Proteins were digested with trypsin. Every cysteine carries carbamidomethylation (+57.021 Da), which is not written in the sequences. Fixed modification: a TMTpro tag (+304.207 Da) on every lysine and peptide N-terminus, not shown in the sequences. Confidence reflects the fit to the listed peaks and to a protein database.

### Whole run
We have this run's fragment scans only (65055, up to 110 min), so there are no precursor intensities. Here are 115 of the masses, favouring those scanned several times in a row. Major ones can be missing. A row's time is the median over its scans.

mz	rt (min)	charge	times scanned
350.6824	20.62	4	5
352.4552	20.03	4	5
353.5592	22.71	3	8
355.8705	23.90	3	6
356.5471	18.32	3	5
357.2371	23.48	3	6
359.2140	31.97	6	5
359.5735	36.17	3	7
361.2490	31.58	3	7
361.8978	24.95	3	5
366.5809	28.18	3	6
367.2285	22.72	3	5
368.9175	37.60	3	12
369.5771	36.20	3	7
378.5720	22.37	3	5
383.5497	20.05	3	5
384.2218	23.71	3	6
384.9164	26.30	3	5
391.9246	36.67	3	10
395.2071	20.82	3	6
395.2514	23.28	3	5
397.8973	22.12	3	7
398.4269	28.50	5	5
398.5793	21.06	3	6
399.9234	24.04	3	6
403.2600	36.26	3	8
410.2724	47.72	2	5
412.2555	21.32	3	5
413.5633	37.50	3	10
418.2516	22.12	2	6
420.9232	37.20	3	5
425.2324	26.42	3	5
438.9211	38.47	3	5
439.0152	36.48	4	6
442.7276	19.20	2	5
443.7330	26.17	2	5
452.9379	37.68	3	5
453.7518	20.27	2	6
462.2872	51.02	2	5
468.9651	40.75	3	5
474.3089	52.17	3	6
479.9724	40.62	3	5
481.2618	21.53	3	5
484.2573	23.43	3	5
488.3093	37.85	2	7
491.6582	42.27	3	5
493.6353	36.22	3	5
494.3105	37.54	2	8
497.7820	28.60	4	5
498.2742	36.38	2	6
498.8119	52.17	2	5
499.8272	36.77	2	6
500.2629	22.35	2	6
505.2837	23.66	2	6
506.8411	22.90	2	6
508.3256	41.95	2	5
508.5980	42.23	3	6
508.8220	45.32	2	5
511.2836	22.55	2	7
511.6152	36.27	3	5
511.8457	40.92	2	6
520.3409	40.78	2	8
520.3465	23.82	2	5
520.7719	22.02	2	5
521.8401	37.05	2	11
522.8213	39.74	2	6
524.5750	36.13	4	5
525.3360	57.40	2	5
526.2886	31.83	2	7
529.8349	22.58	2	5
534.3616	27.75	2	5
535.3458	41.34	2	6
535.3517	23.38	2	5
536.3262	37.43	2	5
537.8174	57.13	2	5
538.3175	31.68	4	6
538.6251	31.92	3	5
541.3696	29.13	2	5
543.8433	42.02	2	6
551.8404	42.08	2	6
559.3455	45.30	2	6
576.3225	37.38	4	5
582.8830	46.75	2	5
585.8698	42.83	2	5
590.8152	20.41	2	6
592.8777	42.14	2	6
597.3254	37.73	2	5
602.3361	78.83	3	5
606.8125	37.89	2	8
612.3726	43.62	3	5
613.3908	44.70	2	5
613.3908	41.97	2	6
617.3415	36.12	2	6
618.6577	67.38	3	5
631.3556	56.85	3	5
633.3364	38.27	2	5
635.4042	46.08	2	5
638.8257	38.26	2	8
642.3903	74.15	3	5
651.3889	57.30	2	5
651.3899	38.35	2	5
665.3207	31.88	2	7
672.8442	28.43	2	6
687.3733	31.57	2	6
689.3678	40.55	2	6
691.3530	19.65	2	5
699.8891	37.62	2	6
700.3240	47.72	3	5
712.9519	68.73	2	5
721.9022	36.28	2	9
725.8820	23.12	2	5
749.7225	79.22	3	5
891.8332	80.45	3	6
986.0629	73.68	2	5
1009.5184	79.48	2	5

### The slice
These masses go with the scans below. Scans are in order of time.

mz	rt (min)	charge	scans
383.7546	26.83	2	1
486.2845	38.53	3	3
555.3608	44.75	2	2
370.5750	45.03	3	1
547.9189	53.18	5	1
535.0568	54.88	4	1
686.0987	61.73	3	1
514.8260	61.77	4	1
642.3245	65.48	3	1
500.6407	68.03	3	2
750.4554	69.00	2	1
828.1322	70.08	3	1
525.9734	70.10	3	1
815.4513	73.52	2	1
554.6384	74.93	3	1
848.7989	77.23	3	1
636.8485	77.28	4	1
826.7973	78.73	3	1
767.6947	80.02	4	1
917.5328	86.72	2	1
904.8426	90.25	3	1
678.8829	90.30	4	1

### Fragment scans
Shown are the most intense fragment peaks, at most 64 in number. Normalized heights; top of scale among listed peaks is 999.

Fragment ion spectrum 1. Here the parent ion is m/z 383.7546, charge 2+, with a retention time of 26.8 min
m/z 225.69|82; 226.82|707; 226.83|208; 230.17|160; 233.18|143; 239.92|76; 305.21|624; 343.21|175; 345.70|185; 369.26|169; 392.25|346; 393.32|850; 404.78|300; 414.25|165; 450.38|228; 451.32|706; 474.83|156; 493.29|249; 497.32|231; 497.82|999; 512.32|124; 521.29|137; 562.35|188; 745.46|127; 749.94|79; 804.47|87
Fragment annotation: none
Best candidate: no reliable match

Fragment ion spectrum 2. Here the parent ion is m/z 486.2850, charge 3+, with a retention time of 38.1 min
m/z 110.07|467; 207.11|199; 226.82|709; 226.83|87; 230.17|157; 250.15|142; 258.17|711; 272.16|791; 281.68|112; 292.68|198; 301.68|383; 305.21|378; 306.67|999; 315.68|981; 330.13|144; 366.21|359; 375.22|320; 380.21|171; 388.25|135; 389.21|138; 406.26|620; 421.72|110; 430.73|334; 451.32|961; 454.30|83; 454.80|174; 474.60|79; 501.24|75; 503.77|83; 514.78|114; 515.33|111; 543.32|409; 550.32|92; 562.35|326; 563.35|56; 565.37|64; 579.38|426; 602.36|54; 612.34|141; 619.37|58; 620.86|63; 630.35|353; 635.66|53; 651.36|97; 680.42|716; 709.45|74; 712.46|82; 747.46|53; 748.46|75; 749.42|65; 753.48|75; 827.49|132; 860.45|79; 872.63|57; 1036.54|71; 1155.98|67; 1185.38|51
Fragment annotation:
306.67: b3-H2O^2
315.68: b3^2
451.32: y1
272.16: b2^2
680.42: y3
406.26: b1
110.07: H immonium
579.38: y2
543.32: b2
305.21: tag ion
630.35: b3
430.73: b5-H2O^2
562.35: y2-NH3
380.21: b4-H2O^2
612.34: b3-H2O
389.21: b4^2
827.49: y4
281.68: y2-NH3^2
515.33: a2
503.77: b6^2
860.45: b5-H2O
602.36: a3
Best candidate: THSFTQK
How sure: 99%

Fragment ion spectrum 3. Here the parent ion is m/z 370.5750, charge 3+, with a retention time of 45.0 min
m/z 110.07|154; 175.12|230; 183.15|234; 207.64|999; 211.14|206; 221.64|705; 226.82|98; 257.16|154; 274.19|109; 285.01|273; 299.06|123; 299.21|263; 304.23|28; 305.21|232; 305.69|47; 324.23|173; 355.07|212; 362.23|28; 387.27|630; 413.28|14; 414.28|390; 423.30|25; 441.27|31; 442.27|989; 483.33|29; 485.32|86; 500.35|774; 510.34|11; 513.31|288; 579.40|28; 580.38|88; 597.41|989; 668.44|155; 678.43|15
Fragment annotation:
442.27: b1
597.41: y5
500.35: y4
221.64: b1^2
387.27: y3
414.28: a1
513.31: b2
299.21: y5^2
183.15: int PL-CO
305.21: tag ion
175.12: y1
211.14: int PL
324.23: int PLL
668.44: y6
110.07: H immonium
257.16: b2^2
274.19: y2
580.38: y5-NH3
485.32: a2
305.69: b3^2
483.33: y4-NH3
362.23: b4^2
423.30: int PLLV
Best candidate: HAPLLVR
How sure: 99%

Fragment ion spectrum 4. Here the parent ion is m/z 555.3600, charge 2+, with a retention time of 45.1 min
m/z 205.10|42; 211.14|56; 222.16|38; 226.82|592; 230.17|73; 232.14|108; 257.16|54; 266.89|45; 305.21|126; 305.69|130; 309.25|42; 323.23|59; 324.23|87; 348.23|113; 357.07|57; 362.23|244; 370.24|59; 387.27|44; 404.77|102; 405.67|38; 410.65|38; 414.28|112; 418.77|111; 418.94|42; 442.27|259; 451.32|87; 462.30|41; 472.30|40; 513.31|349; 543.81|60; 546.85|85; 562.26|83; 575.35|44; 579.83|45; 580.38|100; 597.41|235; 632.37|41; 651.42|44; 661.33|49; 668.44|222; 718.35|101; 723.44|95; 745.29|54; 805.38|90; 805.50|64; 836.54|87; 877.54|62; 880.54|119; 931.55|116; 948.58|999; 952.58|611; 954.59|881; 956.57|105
The same neutral mass as scan 3, at another charge and at about the same time. Recurring here: that scan's b1, b2, b4^2, y3, y5 and y6.
Fragment annotation:
513.31: b2
442.27: b1
362.23: b4^2
597.41: y5
668.44: y6
305.21: tag ion
414.28: a1
418.77: b5^2
580.38: y5-NH3
723.44: b4
836.54: b5
324.23: int PLL
546.85: precursor-NH3^2
370.24: y3-NH3
257.16: y2-NH3
387.27: y3
651.42: y6-NH3
Best candidate: HAPLLVR
How sure: 85%
Competing matches: none of these [15%]

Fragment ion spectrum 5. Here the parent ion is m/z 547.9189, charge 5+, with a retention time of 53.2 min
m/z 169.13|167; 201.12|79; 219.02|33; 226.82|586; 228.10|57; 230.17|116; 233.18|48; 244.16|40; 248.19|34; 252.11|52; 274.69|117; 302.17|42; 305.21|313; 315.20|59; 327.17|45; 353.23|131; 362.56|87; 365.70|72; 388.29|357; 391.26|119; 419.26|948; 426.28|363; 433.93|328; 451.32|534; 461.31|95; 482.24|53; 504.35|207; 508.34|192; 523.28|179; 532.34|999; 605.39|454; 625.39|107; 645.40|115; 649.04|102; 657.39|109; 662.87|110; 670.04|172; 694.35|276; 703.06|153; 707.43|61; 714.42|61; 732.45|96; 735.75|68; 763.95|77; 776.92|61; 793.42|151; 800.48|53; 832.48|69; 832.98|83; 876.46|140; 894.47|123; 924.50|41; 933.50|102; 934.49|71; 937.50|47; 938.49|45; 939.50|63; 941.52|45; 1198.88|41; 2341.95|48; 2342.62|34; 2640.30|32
Fragment annotation:
532.34: b2
419.26: b1
451.32: y1
605.39: y3
305.21: tag ion
504.35: a2
508.34: y2
670.04: y13^3
703.06: y14^3
391.26: a1
657.39: y6^2
625.39: y6-CH4SO^2
832.98: y9^2+i
201.12: int TV
763.95: y8^2
832.48: y9^2
800.48: y9-CH4SO^2
252.11: int HN
Best candidate: NIPVGSTVHNVEM[Oxidation]KPGK
How sure: 99%

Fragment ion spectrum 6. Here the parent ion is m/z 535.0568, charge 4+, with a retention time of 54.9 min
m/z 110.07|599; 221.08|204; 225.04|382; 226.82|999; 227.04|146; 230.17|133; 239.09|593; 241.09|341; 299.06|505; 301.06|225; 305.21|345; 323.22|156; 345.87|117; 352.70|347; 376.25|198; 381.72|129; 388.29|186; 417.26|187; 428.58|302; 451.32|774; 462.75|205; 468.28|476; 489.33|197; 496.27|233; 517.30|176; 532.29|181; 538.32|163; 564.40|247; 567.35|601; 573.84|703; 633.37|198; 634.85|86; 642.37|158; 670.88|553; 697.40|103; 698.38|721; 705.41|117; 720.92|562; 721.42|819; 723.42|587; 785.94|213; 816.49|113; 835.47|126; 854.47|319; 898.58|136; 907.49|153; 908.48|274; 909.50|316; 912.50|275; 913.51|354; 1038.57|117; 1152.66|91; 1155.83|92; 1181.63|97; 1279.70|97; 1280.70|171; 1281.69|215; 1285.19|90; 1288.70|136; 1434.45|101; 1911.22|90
Fragment annotation:
451.32: y1
698.38: b3
573.84: y7^2
567.35: b2
110.07: H immonium
670.88: y9^2
468.28: b1
305.21: tag ion
854.47: b5
428.58: y8^3
496.27: b6^2
785.94: y11^2
633.37: y8-H2O^2
417.26: y4^2
538.32: y6^2
642.37: y8^2
835.47: y12^2
816.49: y4-NH3
Best candidate: YVMVGHAIEPERK
How sure: 99%

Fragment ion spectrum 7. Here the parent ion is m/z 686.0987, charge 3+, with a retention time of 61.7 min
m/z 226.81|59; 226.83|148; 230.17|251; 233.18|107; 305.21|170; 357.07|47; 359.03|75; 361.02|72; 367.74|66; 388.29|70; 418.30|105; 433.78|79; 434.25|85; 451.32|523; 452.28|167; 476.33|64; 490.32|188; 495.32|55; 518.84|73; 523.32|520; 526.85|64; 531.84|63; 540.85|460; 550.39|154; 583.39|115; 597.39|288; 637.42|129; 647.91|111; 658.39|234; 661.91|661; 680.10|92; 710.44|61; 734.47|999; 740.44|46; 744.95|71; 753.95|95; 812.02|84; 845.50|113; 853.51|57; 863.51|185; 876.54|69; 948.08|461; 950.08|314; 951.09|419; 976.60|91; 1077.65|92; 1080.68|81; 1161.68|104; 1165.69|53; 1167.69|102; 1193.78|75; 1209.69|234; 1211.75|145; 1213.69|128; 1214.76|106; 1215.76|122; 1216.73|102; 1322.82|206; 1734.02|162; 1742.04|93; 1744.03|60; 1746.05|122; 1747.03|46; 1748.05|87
Fragment annotation:
734.47: y4
661.91: b6^2
451.32: y1
540.85: b4^2
597.39: b5^2
1322.82: b6
490.32: b3^2
863.51: y5
305.21: tag ion
550.39: y2
637.42: y3
845.50: y5-H2O
753.95: b8^2
680.10: precursor-H2O^3
1077.65: y7
976.60: y6
434.25: b1
812.02: y9^2
1080.68: b4
433.78: b2^2
1193.78: b5
744.95: b8-H2O^2
367.74: y4^2
531.84: b4-H2O^2
710.44: b7^2
Best candidate: EKLTIEPSVK
How sure: 99%

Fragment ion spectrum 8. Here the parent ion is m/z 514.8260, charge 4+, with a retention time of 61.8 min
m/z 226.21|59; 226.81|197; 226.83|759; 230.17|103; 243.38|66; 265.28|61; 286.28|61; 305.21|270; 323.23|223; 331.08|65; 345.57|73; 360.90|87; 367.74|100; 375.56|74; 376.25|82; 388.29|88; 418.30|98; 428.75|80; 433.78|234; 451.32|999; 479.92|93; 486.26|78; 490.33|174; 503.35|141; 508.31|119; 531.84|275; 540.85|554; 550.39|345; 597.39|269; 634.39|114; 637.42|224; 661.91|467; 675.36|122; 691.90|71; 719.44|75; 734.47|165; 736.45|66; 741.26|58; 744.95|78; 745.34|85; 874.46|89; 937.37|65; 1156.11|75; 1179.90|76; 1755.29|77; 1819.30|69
Same neutral mass as scan 7, at another charge and at about the same time. Shared peaks include that scan's b4^2, b5^2, b6^2, y1, y2, y3, y4 and y4^2.
Fragment annotation:
451.32: y1
540.85: b4^2
661.91: b6^2
550.39: y2
531.84: b4-H2O^2
305.21: tag ion
597.39: b5^2
433.78: b2^2
637.42: y3
490.33: b3^2
734.47: y4
367.74: y4^2
744.95: b8-H2O^2
Best candidate: EKLTIEPSVK
How sure: 99%

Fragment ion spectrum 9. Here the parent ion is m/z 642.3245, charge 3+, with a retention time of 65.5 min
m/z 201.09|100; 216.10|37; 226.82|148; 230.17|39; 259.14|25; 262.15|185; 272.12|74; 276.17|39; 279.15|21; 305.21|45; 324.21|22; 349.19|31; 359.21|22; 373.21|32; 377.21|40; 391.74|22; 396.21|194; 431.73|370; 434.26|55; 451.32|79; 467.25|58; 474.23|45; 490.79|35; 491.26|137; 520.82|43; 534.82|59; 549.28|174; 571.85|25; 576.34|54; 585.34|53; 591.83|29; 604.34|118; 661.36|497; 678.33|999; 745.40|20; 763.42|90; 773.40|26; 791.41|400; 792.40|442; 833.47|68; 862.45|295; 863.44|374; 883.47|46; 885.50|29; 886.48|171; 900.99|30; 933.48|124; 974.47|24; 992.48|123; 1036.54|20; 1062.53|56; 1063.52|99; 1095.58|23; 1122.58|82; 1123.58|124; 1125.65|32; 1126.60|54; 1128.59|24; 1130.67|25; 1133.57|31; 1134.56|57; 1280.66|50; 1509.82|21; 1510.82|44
Fragment annotation:
678.33: b3
661.36: y6
792.40: y7
791.41: b4
863.44: y8
862.45: b5
549.28: b2
491.26: y4
933.48: b6
992.48: y9
604.34: y5
201.09: int AE
1063.52: y10
763.42: a4
272.12: int AAE
1134.56: y11
1062.53: b7
434.26: b1
305.21: tag ion
474.23: y4-NH3
377.21: y3
276.17: y2
216.10: int NT
1133.57: b8
773.40: b4-H2O
259.14: y2-NH3
974.47: y9-H2O
359.21: y3-H2O
Best candidate: EDEIAAEAMGINTTR
How sure: 99%

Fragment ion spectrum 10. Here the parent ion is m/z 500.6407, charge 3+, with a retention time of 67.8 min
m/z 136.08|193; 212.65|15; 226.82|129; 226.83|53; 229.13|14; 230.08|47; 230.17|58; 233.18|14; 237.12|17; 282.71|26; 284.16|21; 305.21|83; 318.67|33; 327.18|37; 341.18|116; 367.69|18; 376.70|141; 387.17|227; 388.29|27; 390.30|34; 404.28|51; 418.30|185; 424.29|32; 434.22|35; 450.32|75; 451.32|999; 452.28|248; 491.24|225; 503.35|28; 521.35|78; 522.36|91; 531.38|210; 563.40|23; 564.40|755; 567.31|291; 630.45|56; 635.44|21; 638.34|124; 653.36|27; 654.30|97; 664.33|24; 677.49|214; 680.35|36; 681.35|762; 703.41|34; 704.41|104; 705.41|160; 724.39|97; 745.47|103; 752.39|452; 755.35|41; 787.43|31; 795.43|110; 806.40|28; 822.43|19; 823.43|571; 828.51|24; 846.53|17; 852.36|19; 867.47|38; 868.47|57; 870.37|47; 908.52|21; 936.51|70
Fragment annotation:
451.32: y1
681.35: b3
564.40: y2
823.43: b5
752.39: b4
567.31: b2
452.28: b1
677.49: y3
795.43: a5
724.39: a4
305.21: tag ion
936.51: b6
230.08: int N[Deamidated]N
424.29: a1
806.40: b5-NH3
653.36: a3
282.71: y2^2
664.33: b3-NH3
908.52: a6
Best candidate: FN[Deamidated]NAAIIK
How sure: 98%

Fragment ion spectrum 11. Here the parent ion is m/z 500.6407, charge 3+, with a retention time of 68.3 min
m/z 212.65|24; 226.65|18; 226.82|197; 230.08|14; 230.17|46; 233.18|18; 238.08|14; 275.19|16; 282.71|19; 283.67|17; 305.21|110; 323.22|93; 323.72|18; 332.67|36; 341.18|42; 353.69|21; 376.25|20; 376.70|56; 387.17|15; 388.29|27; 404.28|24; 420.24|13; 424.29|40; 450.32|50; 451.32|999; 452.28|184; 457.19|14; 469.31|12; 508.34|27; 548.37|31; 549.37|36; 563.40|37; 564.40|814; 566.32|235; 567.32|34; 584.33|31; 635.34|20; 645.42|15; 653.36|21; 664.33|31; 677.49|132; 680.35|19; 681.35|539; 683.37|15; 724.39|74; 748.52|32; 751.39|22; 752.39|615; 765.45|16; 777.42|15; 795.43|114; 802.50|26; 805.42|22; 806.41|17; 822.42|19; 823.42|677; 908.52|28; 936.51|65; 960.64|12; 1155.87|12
The same precursor as scan 10. A modification may sit on another residue here, which would move the fragments between the two sites. Shared peaks include that scan's b3, b4, b5, b6, y1, y2, y2^2 and y3.
Fragment annotation:
451.32: y1
564.40: y2
823.42: b5
752.39: b4
681.35: b3
566.32: b2
452.28: b1
677.49: y3
795.43: a5
305.21: tag ion
724.39: a4
936.51: b6
424.29: a1
748.52: y4
664.33: b3-NH3
908.52: a6
282.71: y2^2
230.08: int NN[Deamidated]
Best candidate: FNN[Deamidated]AAIIK
How sure: 99%

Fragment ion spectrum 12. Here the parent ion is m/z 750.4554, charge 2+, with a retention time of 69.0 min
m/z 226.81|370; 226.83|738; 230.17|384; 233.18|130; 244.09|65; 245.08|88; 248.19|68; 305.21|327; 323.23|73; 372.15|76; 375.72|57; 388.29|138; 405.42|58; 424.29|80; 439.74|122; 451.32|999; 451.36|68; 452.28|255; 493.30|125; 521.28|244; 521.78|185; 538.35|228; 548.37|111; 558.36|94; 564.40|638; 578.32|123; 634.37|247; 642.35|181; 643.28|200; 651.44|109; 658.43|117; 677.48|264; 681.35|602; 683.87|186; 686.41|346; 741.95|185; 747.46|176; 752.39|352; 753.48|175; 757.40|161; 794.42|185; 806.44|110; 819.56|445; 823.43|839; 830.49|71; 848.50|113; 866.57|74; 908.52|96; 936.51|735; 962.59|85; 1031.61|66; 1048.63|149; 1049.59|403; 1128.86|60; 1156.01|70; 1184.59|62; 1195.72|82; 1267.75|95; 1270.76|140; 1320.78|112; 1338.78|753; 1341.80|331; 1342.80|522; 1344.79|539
The same neutral mass as scan 10, at another charge. A modification may sit on another residue here, which would move the fragments between the two sites. Recurring here: that scan's b1, b3, b4, b5, b6, y1, y2 and y3.
Fragment annotation:
451.32: y1
823.43: b5
936.51: b6
564.40: y2
681.35: b3
819.56: y5
1049.59: b7
752.39: b4
305.21: tag ion
677.48: y3
452.28: b1
741.95: precursor-NH3^2
1048.63: y7
424.29: a1
372.15: int NN[Deamidated]AA
1031.61: y7-NH3
Best candidate: FNN[Deamidated]AAIIK
How sure: 90%
Competing matches: FN[Deamidated]NAAIIK [5%]
These differ only in where the modification sits.

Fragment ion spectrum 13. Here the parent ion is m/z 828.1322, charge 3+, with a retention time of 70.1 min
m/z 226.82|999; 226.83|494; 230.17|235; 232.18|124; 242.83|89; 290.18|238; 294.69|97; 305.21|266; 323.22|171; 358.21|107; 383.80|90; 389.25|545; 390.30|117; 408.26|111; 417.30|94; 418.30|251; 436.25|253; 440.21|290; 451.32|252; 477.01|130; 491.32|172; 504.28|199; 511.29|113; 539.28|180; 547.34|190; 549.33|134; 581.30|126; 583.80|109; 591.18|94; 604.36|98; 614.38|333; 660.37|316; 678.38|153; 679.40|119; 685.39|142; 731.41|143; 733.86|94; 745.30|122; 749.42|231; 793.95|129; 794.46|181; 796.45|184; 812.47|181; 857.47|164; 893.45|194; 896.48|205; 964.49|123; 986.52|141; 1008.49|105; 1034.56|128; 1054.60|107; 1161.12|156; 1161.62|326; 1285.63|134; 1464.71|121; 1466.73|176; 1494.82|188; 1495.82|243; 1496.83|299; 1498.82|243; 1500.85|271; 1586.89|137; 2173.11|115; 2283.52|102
Fragment annotation:
614.38: y2
660.37: b3-H2O
305.21: tag ion
436.25: b1
451.32: y1
749.42: b4
896.48: b5
794.46: y9^2+i
857.47: y5
678.38: b3
731.41: b4-H2O
986.52: y6
1586.89: y9
549.33: b2
793.95: y9^2
408.26: a1
Best candidate: MIEAFPAKEGADYK
How sure: 99%

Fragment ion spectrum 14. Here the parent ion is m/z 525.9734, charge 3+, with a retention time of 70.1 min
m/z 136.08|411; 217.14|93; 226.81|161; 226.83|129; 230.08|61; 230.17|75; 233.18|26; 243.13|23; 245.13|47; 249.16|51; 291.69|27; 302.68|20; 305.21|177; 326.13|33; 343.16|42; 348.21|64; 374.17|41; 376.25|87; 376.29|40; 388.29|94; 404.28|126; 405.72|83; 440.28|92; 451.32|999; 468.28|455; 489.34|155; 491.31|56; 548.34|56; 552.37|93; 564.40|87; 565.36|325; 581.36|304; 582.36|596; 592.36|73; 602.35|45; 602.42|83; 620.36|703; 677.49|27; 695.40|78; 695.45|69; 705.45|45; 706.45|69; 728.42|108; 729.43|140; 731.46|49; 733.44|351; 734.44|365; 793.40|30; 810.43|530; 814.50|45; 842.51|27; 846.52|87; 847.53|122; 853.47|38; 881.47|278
Fragment annotation:
451.32: y1
582.36: y2
810.43: b4
468.28: b1
136.08: Y immonium
581.36: b2
881.47: b5
305.21: tag ion
217.14: int LM-CO
440.28: a1
695.40: b3
695.45: y3
230.08: int ND
245.13: int LM
343.16: int IND
853.47: a5
793.40: b4-NH3
291.69: y2^2
Best candidate: YINDALMK
How sure: 99%

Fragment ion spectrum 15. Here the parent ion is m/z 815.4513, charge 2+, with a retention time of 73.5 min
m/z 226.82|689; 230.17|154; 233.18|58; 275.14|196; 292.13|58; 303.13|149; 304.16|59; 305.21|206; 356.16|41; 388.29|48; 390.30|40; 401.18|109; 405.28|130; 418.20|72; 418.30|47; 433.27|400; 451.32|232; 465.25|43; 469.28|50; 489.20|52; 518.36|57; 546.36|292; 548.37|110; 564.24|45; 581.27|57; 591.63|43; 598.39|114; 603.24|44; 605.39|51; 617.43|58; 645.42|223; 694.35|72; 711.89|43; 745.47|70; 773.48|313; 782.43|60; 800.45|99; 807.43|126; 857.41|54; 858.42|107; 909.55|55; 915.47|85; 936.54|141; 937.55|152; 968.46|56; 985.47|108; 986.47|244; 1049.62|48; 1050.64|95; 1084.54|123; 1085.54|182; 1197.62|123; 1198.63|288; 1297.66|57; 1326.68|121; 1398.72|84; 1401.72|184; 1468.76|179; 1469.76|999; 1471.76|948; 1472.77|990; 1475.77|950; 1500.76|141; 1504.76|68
Fragment annotation:
433.27: b1
773.48: b4
546.36: b2
645.42: b3
305.21: tag ion
937.55: b5+i
936.54: b5
405.28: a1
1084.54: y8
1197.62: y9
401.18: y3-NH3
985.47: y7
418.20: y3
694.35: y5
304.16: y2
617.43: a3
581.27: y4
518.36: a2
857.41: y6
1049.62: b6
564.24: y4-NH3
Best candidate: QLVQYLYNER
How sure: 99%

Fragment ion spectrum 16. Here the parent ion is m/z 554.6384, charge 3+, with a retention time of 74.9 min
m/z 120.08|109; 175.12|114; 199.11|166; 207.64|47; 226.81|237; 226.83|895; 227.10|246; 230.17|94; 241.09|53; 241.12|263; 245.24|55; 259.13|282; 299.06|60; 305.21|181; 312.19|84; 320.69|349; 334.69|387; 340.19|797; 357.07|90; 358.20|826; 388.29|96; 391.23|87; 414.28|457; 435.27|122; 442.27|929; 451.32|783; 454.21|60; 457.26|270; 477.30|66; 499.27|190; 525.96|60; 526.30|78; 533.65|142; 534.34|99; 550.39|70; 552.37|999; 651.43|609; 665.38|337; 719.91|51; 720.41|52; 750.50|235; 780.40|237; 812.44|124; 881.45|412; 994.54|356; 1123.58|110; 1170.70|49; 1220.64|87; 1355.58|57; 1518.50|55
Fragment annotation:
442.27: b1
340.19: int PEL
414.28: a1
881.45: y7
334.69: b3^2
994.54: y8
665.38: y5
780.40: y6
499.27: b6^2
305.21: tag ion
435.27: y3
175.12: y1
1123.58: y9
120.08: F immonium
534.34: y4
391.23: b4^2
1220.64: y10
Best candidate: HPELTDMVIFR
How sure: 99%

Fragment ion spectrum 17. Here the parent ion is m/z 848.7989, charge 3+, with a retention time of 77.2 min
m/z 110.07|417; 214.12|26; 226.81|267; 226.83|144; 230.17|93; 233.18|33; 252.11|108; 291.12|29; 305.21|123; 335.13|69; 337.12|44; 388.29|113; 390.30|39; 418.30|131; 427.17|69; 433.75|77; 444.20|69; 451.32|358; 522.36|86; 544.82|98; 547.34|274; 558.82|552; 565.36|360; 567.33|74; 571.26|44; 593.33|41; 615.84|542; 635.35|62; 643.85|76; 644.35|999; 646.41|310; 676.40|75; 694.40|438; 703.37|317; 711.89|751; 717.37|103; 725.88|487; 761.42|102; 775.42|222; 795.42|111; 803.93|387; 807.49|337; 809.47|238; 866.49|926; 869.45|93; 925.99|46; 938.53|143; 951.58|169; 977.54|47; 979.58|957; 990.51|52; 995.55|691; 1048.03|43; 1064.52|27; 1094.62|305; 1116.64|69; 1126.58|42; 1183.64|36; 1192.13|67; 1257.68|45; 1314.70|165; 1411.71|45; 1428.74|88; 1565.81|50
Fragment annotation:
644.35: b9^2
979.58: b6
866.49: b5
995.55: y6
558.82: b7^2
615.84: b8^2
725.88: b10^2
694.40: y3
110.07: H immonium
803.93: b12^2
565.36: y2
451.32: y1
807.49: y4
646.41: b3
1094.62: y7
547.34: b2
809.47: b4
775.42: b11^2
951.58: a6
1314.70: y9
938.53: y5
418.30: b1
305.21: tag ion
795.42: b12-NH3^2
252.11: int HN
717.37: b10-NH3^2
869.45: b13^2
1428.74: y10
676.40: y3-H2O
335.13: int NGY
1116.64: b7
635.35: b9-H2O^2
990.51: b15^2
1565.81: y11
977.54: y6-H2O
925.99: b14^2
1257.68: y8
1411.71: y10-NH3
390.30: a1
Best candidate: LEVYGIHNGYVGMIENK
How sure: 99%

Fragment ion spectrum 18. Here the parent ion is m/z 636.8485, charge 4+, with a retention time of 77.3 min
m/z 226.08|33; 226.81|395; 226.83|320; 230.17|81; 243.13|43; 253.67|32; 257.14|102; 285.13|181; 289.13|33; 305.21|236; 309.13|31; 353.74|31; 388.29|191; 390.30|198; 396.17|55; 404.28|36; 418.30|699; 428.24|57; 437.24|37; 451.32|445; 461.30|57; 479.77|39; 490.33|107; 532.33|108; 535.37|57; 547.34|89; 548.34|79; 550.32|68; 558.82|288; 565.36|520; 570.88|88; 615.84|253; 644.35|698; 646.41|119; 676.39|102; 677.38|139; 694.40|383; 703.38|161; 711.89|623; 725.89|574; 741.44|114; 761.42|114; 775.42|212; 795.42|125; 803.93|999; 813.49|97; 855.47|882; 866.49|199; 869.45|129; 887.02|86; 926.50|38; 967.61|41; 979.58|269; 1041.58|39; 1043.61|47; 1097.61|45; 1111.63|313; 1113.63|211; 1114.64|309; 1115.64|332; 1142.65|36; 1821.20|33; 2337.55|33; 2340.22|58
Same neutral mass as scan 17, in a different charge state and at about the same time. Shared peaks include that scan's b9^2, b10^2, b11^2, b12^2, b13^2, y1, y2 and y3.
Fragment annotation:
803.93: b12^2
418.30: b1
644.35: b9^2
725.89: b10^2
565.36: y2
451.32: y1
694.40: y3
558.82: b7^2
979.58: b6
615.84: b8^2
305.21: tag ion
775.42: b11^2
866.49: b5
390.30: a1
677.38: y3-NH3
869.45: b13^2
795.42: b12-NH3^2
646.41: b3
676.39: y3-H2O
547.34: b2
548.34: y2-NH3
243.13: int IE
309.13: int HNG
Best candidate: LEVYGIHNGYVGMIENK
How sure: 99%

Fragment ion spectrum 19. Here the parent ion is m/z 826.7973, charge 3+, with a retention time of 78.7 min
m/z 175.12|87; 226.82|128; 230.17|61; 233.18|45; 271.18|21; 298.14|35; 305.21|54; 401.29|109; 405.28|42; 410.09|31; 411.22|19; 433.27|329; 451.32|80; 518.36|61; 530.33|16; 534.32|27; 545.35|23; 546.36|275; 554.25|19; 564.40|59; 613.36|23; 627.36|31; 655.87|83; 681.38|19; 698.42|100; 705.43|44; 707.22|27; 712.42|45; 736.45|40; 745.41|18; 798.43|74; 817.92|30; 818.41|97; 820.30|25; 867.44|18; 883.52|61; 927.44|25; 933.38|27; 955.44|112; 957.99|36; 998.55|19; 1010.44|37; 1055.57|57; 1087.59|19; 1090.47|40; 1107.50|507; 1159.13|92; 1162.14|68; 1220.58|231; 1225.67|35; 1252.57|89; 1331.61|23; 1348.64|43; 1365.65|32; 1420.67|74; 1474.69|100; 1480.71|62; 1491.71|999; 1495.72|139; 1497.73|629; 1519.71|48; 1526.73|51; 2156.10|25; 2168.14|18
Fragment annotation:
655.87: b6^2
451.32: y1
798.43: b9^2
883.52: y5
564.40: y2
1055.57: y7
305.21: tag ion
712.42: b7^2
736.45: y4
957.99: b12^2
1225.67: y9
627.36: b5^2
534.32: b4^2
998.55: y6
Best candidate: SEKNWGIGDFGDLK
How sure: 90%

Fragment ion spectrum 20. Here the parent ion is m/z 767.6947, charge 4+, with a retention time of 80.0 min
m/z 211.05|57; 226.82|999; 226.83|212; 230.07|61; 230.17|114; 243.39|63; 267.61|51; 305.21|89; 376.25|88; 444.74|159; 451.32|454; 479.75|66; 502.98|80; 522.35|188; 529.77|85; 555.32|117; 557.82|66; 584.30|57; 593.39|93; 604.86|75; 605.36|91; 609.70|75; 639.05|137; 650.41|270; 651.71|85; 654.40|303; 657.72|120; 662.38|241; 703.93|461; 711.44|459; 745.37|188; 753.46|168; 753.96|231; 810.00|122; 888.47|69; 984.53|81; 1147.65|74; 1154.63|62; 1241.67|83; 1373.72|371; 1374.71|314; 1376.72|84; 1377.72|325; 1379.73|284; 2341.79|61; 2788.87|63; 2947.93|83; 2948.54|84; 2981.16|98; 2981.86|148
Fragment annotation:
703.93: b8^2
711.44: y3
451.32: y1
654.40: b7^2
753.96: b9^2+i
753.46: b9^2
810.00: b10^2
657.72: b14^3
555.32: b5^2
605.36: b6^2+i
305.21: tag ion
1241.67: y9
984.53: y6
604.86: b6^2
609.70: b12^3
1154.63: y8
Best candidate: EKGADVVVVLAHSGLSADPYK
How sure: 99%

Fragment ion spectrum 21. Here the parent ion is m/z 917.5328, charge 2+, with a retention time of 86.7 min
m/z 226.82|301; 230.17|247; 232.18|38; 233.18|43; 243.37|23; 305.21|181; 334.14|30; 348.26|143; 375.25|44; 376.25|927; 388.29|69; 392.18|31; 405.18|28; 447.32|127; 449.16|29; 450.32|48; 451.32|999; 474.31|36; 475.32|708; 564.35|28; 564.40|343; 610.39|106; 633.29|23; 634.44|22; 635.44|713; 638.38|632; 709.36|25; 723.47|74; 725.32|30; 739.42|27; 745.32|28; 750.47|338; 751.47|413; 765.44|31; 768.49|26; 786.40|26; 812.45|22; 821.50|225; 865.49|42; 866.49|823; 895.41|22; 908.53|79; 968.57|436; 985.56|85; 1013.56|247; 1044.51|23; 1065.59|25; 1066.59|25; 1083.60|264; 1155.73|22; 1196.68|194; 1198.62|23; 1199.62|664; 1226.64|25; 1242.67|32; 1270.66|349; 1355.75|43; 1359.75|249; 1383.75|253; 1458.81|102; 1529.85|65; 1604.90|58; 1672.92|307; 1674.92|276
Fragment annotation:
451.32: y1
376.25: b1
866.49: b5
635.44: y3
475.32: b2
1199.62: b8
638.38: b3
968.57: y6
751.47: b4
1270.66: b9
564.40: y2
750.47: y4
1083.60: y7
1383.75: b10
1359.75: y9
1013.56: b6
821.50: y5
1196.68: y8
305.21: tag ion
348.26: a1
447.32: a2
610.39: a3
1458.81: y10
985.56: a6
908.53: precursor-H2O^2
723.47: a4
1355.75: a10
1242.67: a9
392.18: int YLD
334.14: int DFA
449.16: int DFAD
405.18: int FADA
1066.59: b7-H2O
1065.59: y7-H2O
Best candidate: AVYLDFADAIK
How sure: 99%

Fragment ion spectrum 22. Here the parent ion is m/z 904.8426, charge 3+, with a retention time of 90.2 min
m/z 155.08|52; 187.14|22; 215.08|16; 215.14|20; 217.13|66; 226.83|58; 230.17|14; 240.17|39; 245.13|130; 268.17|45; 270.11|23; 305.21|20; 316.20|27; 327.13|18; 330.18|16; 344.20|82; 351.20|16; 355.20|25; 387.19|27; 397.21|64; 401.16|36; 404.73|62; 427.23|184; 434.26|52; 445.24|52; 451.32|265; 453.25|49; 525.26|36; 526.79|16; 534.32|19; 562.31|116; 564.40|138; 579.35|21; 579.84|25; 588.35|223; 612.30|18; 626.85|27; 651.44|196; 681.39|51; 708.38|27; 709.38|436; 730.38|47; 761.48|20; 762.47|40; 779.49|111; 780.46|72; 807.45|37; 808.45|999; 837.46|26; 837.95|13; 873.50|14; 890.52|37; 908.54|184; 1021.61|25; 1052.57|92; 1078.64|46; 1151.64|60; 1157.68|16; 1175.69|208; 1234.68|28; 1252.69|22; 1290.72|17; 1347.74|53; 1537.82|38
Fragment annotation:
808.45: b5
709.38: b4
451.32: y1
588.35: y8^2
1175.69: y8
651.44: y3
908.54: y5
564.40: y2
245.13: int PF
562.31: b3
779.49: y4
1052.57: b7
344.20: int FVP
780.46: a5
217.13: int PF-CO
397.21: int PGIE
1151.64: b8
1347.74: y10
445.24: int PFVT
155.08: int PG
434.26: b1
681.39: a4
1078.64: y7
268.17: int PGI
762.47: y4-NH3
1537.82: b12
890.52: y5-H2O
525.26: int PGIEQ
1234.68: b9-H2O
387.19: int TLGD
579.84: y8-NH3^2
270.11: int GDP
1252.69: b9
187.14: int TL-CO
579.35: y8-H2O^2
215.14: int TL
761.48: y4-H2O
305.21: tag ion
534.32: a3
327.13: int GDPG
612.30: int PGIEQS
1290.72: y9
1157.68: y8-H2O
Best candidate: EGAFVPFVTLGDPGIEQSLK
How sure: 99%

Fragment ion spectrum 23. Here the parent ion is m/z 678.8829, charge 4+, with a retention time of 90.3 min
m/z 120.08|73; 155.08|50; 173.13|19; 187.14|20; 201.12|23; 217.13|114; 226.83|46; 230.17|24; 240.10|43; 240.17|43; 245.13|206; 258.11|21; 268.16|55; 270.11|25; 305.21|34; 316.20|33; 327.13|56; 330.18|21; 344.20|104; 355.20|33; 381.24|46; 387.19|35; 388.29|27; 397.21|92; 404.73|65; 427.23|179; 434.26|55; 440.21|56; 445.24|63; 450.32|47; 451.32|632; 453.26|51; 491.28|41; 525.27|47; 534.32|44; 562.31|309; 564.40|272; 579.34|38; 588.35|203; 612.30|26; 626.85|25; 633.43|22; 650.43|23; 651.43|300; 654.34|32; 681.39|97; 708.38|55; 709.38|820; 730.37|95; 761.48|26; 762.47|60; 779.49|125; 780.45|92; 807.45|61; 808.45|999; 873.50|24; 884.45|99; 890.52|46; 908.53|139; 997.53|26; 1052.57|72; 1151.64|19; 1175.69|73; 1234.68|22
The same neutral mass as scan 22, at another charge and at about the same time. Recurring here: that scan's b8, y1, y2, y3, y4, y5, y8 and y8^2.
Fragment annotation:
808.45: b5
709.38: b4
451.32: y1
562.31: b3
651.43: y3
564.40: y2
245.13: int PF
588.35: y8^2
908.53: y5
779.49: y4
217.13: int PF-CO
344.20: int FVP
681.39: a4
397.21: int PGIE
780.45: a5
120.08: F immonium
1175.69: y8
1052.57: b7
445.24: int PFVT
762.47: y4-NH3
327.13: int GDPG
434.26: b1
268.16: int PGI
155.08: int PG
525.27: int PGIEQ
890.52: y5-H2O
381.24: y4-H2O^2
534.32: a3
240.10: int EQ-H2O
491.28: b2
579.34: y8-H2O^2
387.19: int TLGD
305.21: tag ion
612.30: int PGIEQS
761.48: y4-H2O
270.11: int GDP
201.12: int VT
1234.68: b9-H2O
633.43: y3-H2O
258.11: int EQ
173.13: int VT-CO
1151.64: b8
Best candidate: EGAFVPFVTLGDPGIEQSLK
How sure: 99%

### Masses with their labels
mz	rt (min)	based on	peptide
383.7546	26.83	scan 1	unlabelled
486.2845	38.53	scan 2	THSFTQK
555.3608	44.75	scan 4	HAPLLVR
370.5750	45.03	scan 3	HAPLLVR
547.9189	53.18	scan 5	NIPVGSTVHNVEM[Oxidation]KPGK
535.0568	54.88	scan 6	YVMVGHAIEPERK
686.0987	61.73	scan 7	EKLTIEPSVK
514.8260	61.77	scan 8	EKLTIEPSVK
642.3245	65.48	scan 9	EDEIAAEAMGINTTR
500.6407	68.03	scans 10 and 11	FNN[Deamidated]AAIIK
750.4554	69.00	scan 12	FNN[Deamidated]AAIIK (site uncertain)
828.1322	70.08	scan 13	MIEAFPAKEGADYK
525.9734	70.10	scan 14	YINDALMK
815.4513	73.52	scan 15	QLVQYLYNER
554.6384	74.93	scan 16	HPELTDMVIFR
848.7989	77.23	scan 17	LEVYGIHNGYVGMIENK
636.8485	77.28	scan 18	LEVYGIHNGYVGMIENK
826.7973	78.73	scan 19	SEKNWGIGDFGDLK
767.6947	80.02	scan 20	EKGADVVVVLAHSGLSADPYK
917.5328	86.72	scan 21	AVYLDFADAIK
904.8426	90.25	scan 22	EGAFVPFVTLGDPGIEQSLK
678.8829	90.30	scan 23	EGAFVPFVTLGDPGIEQSLK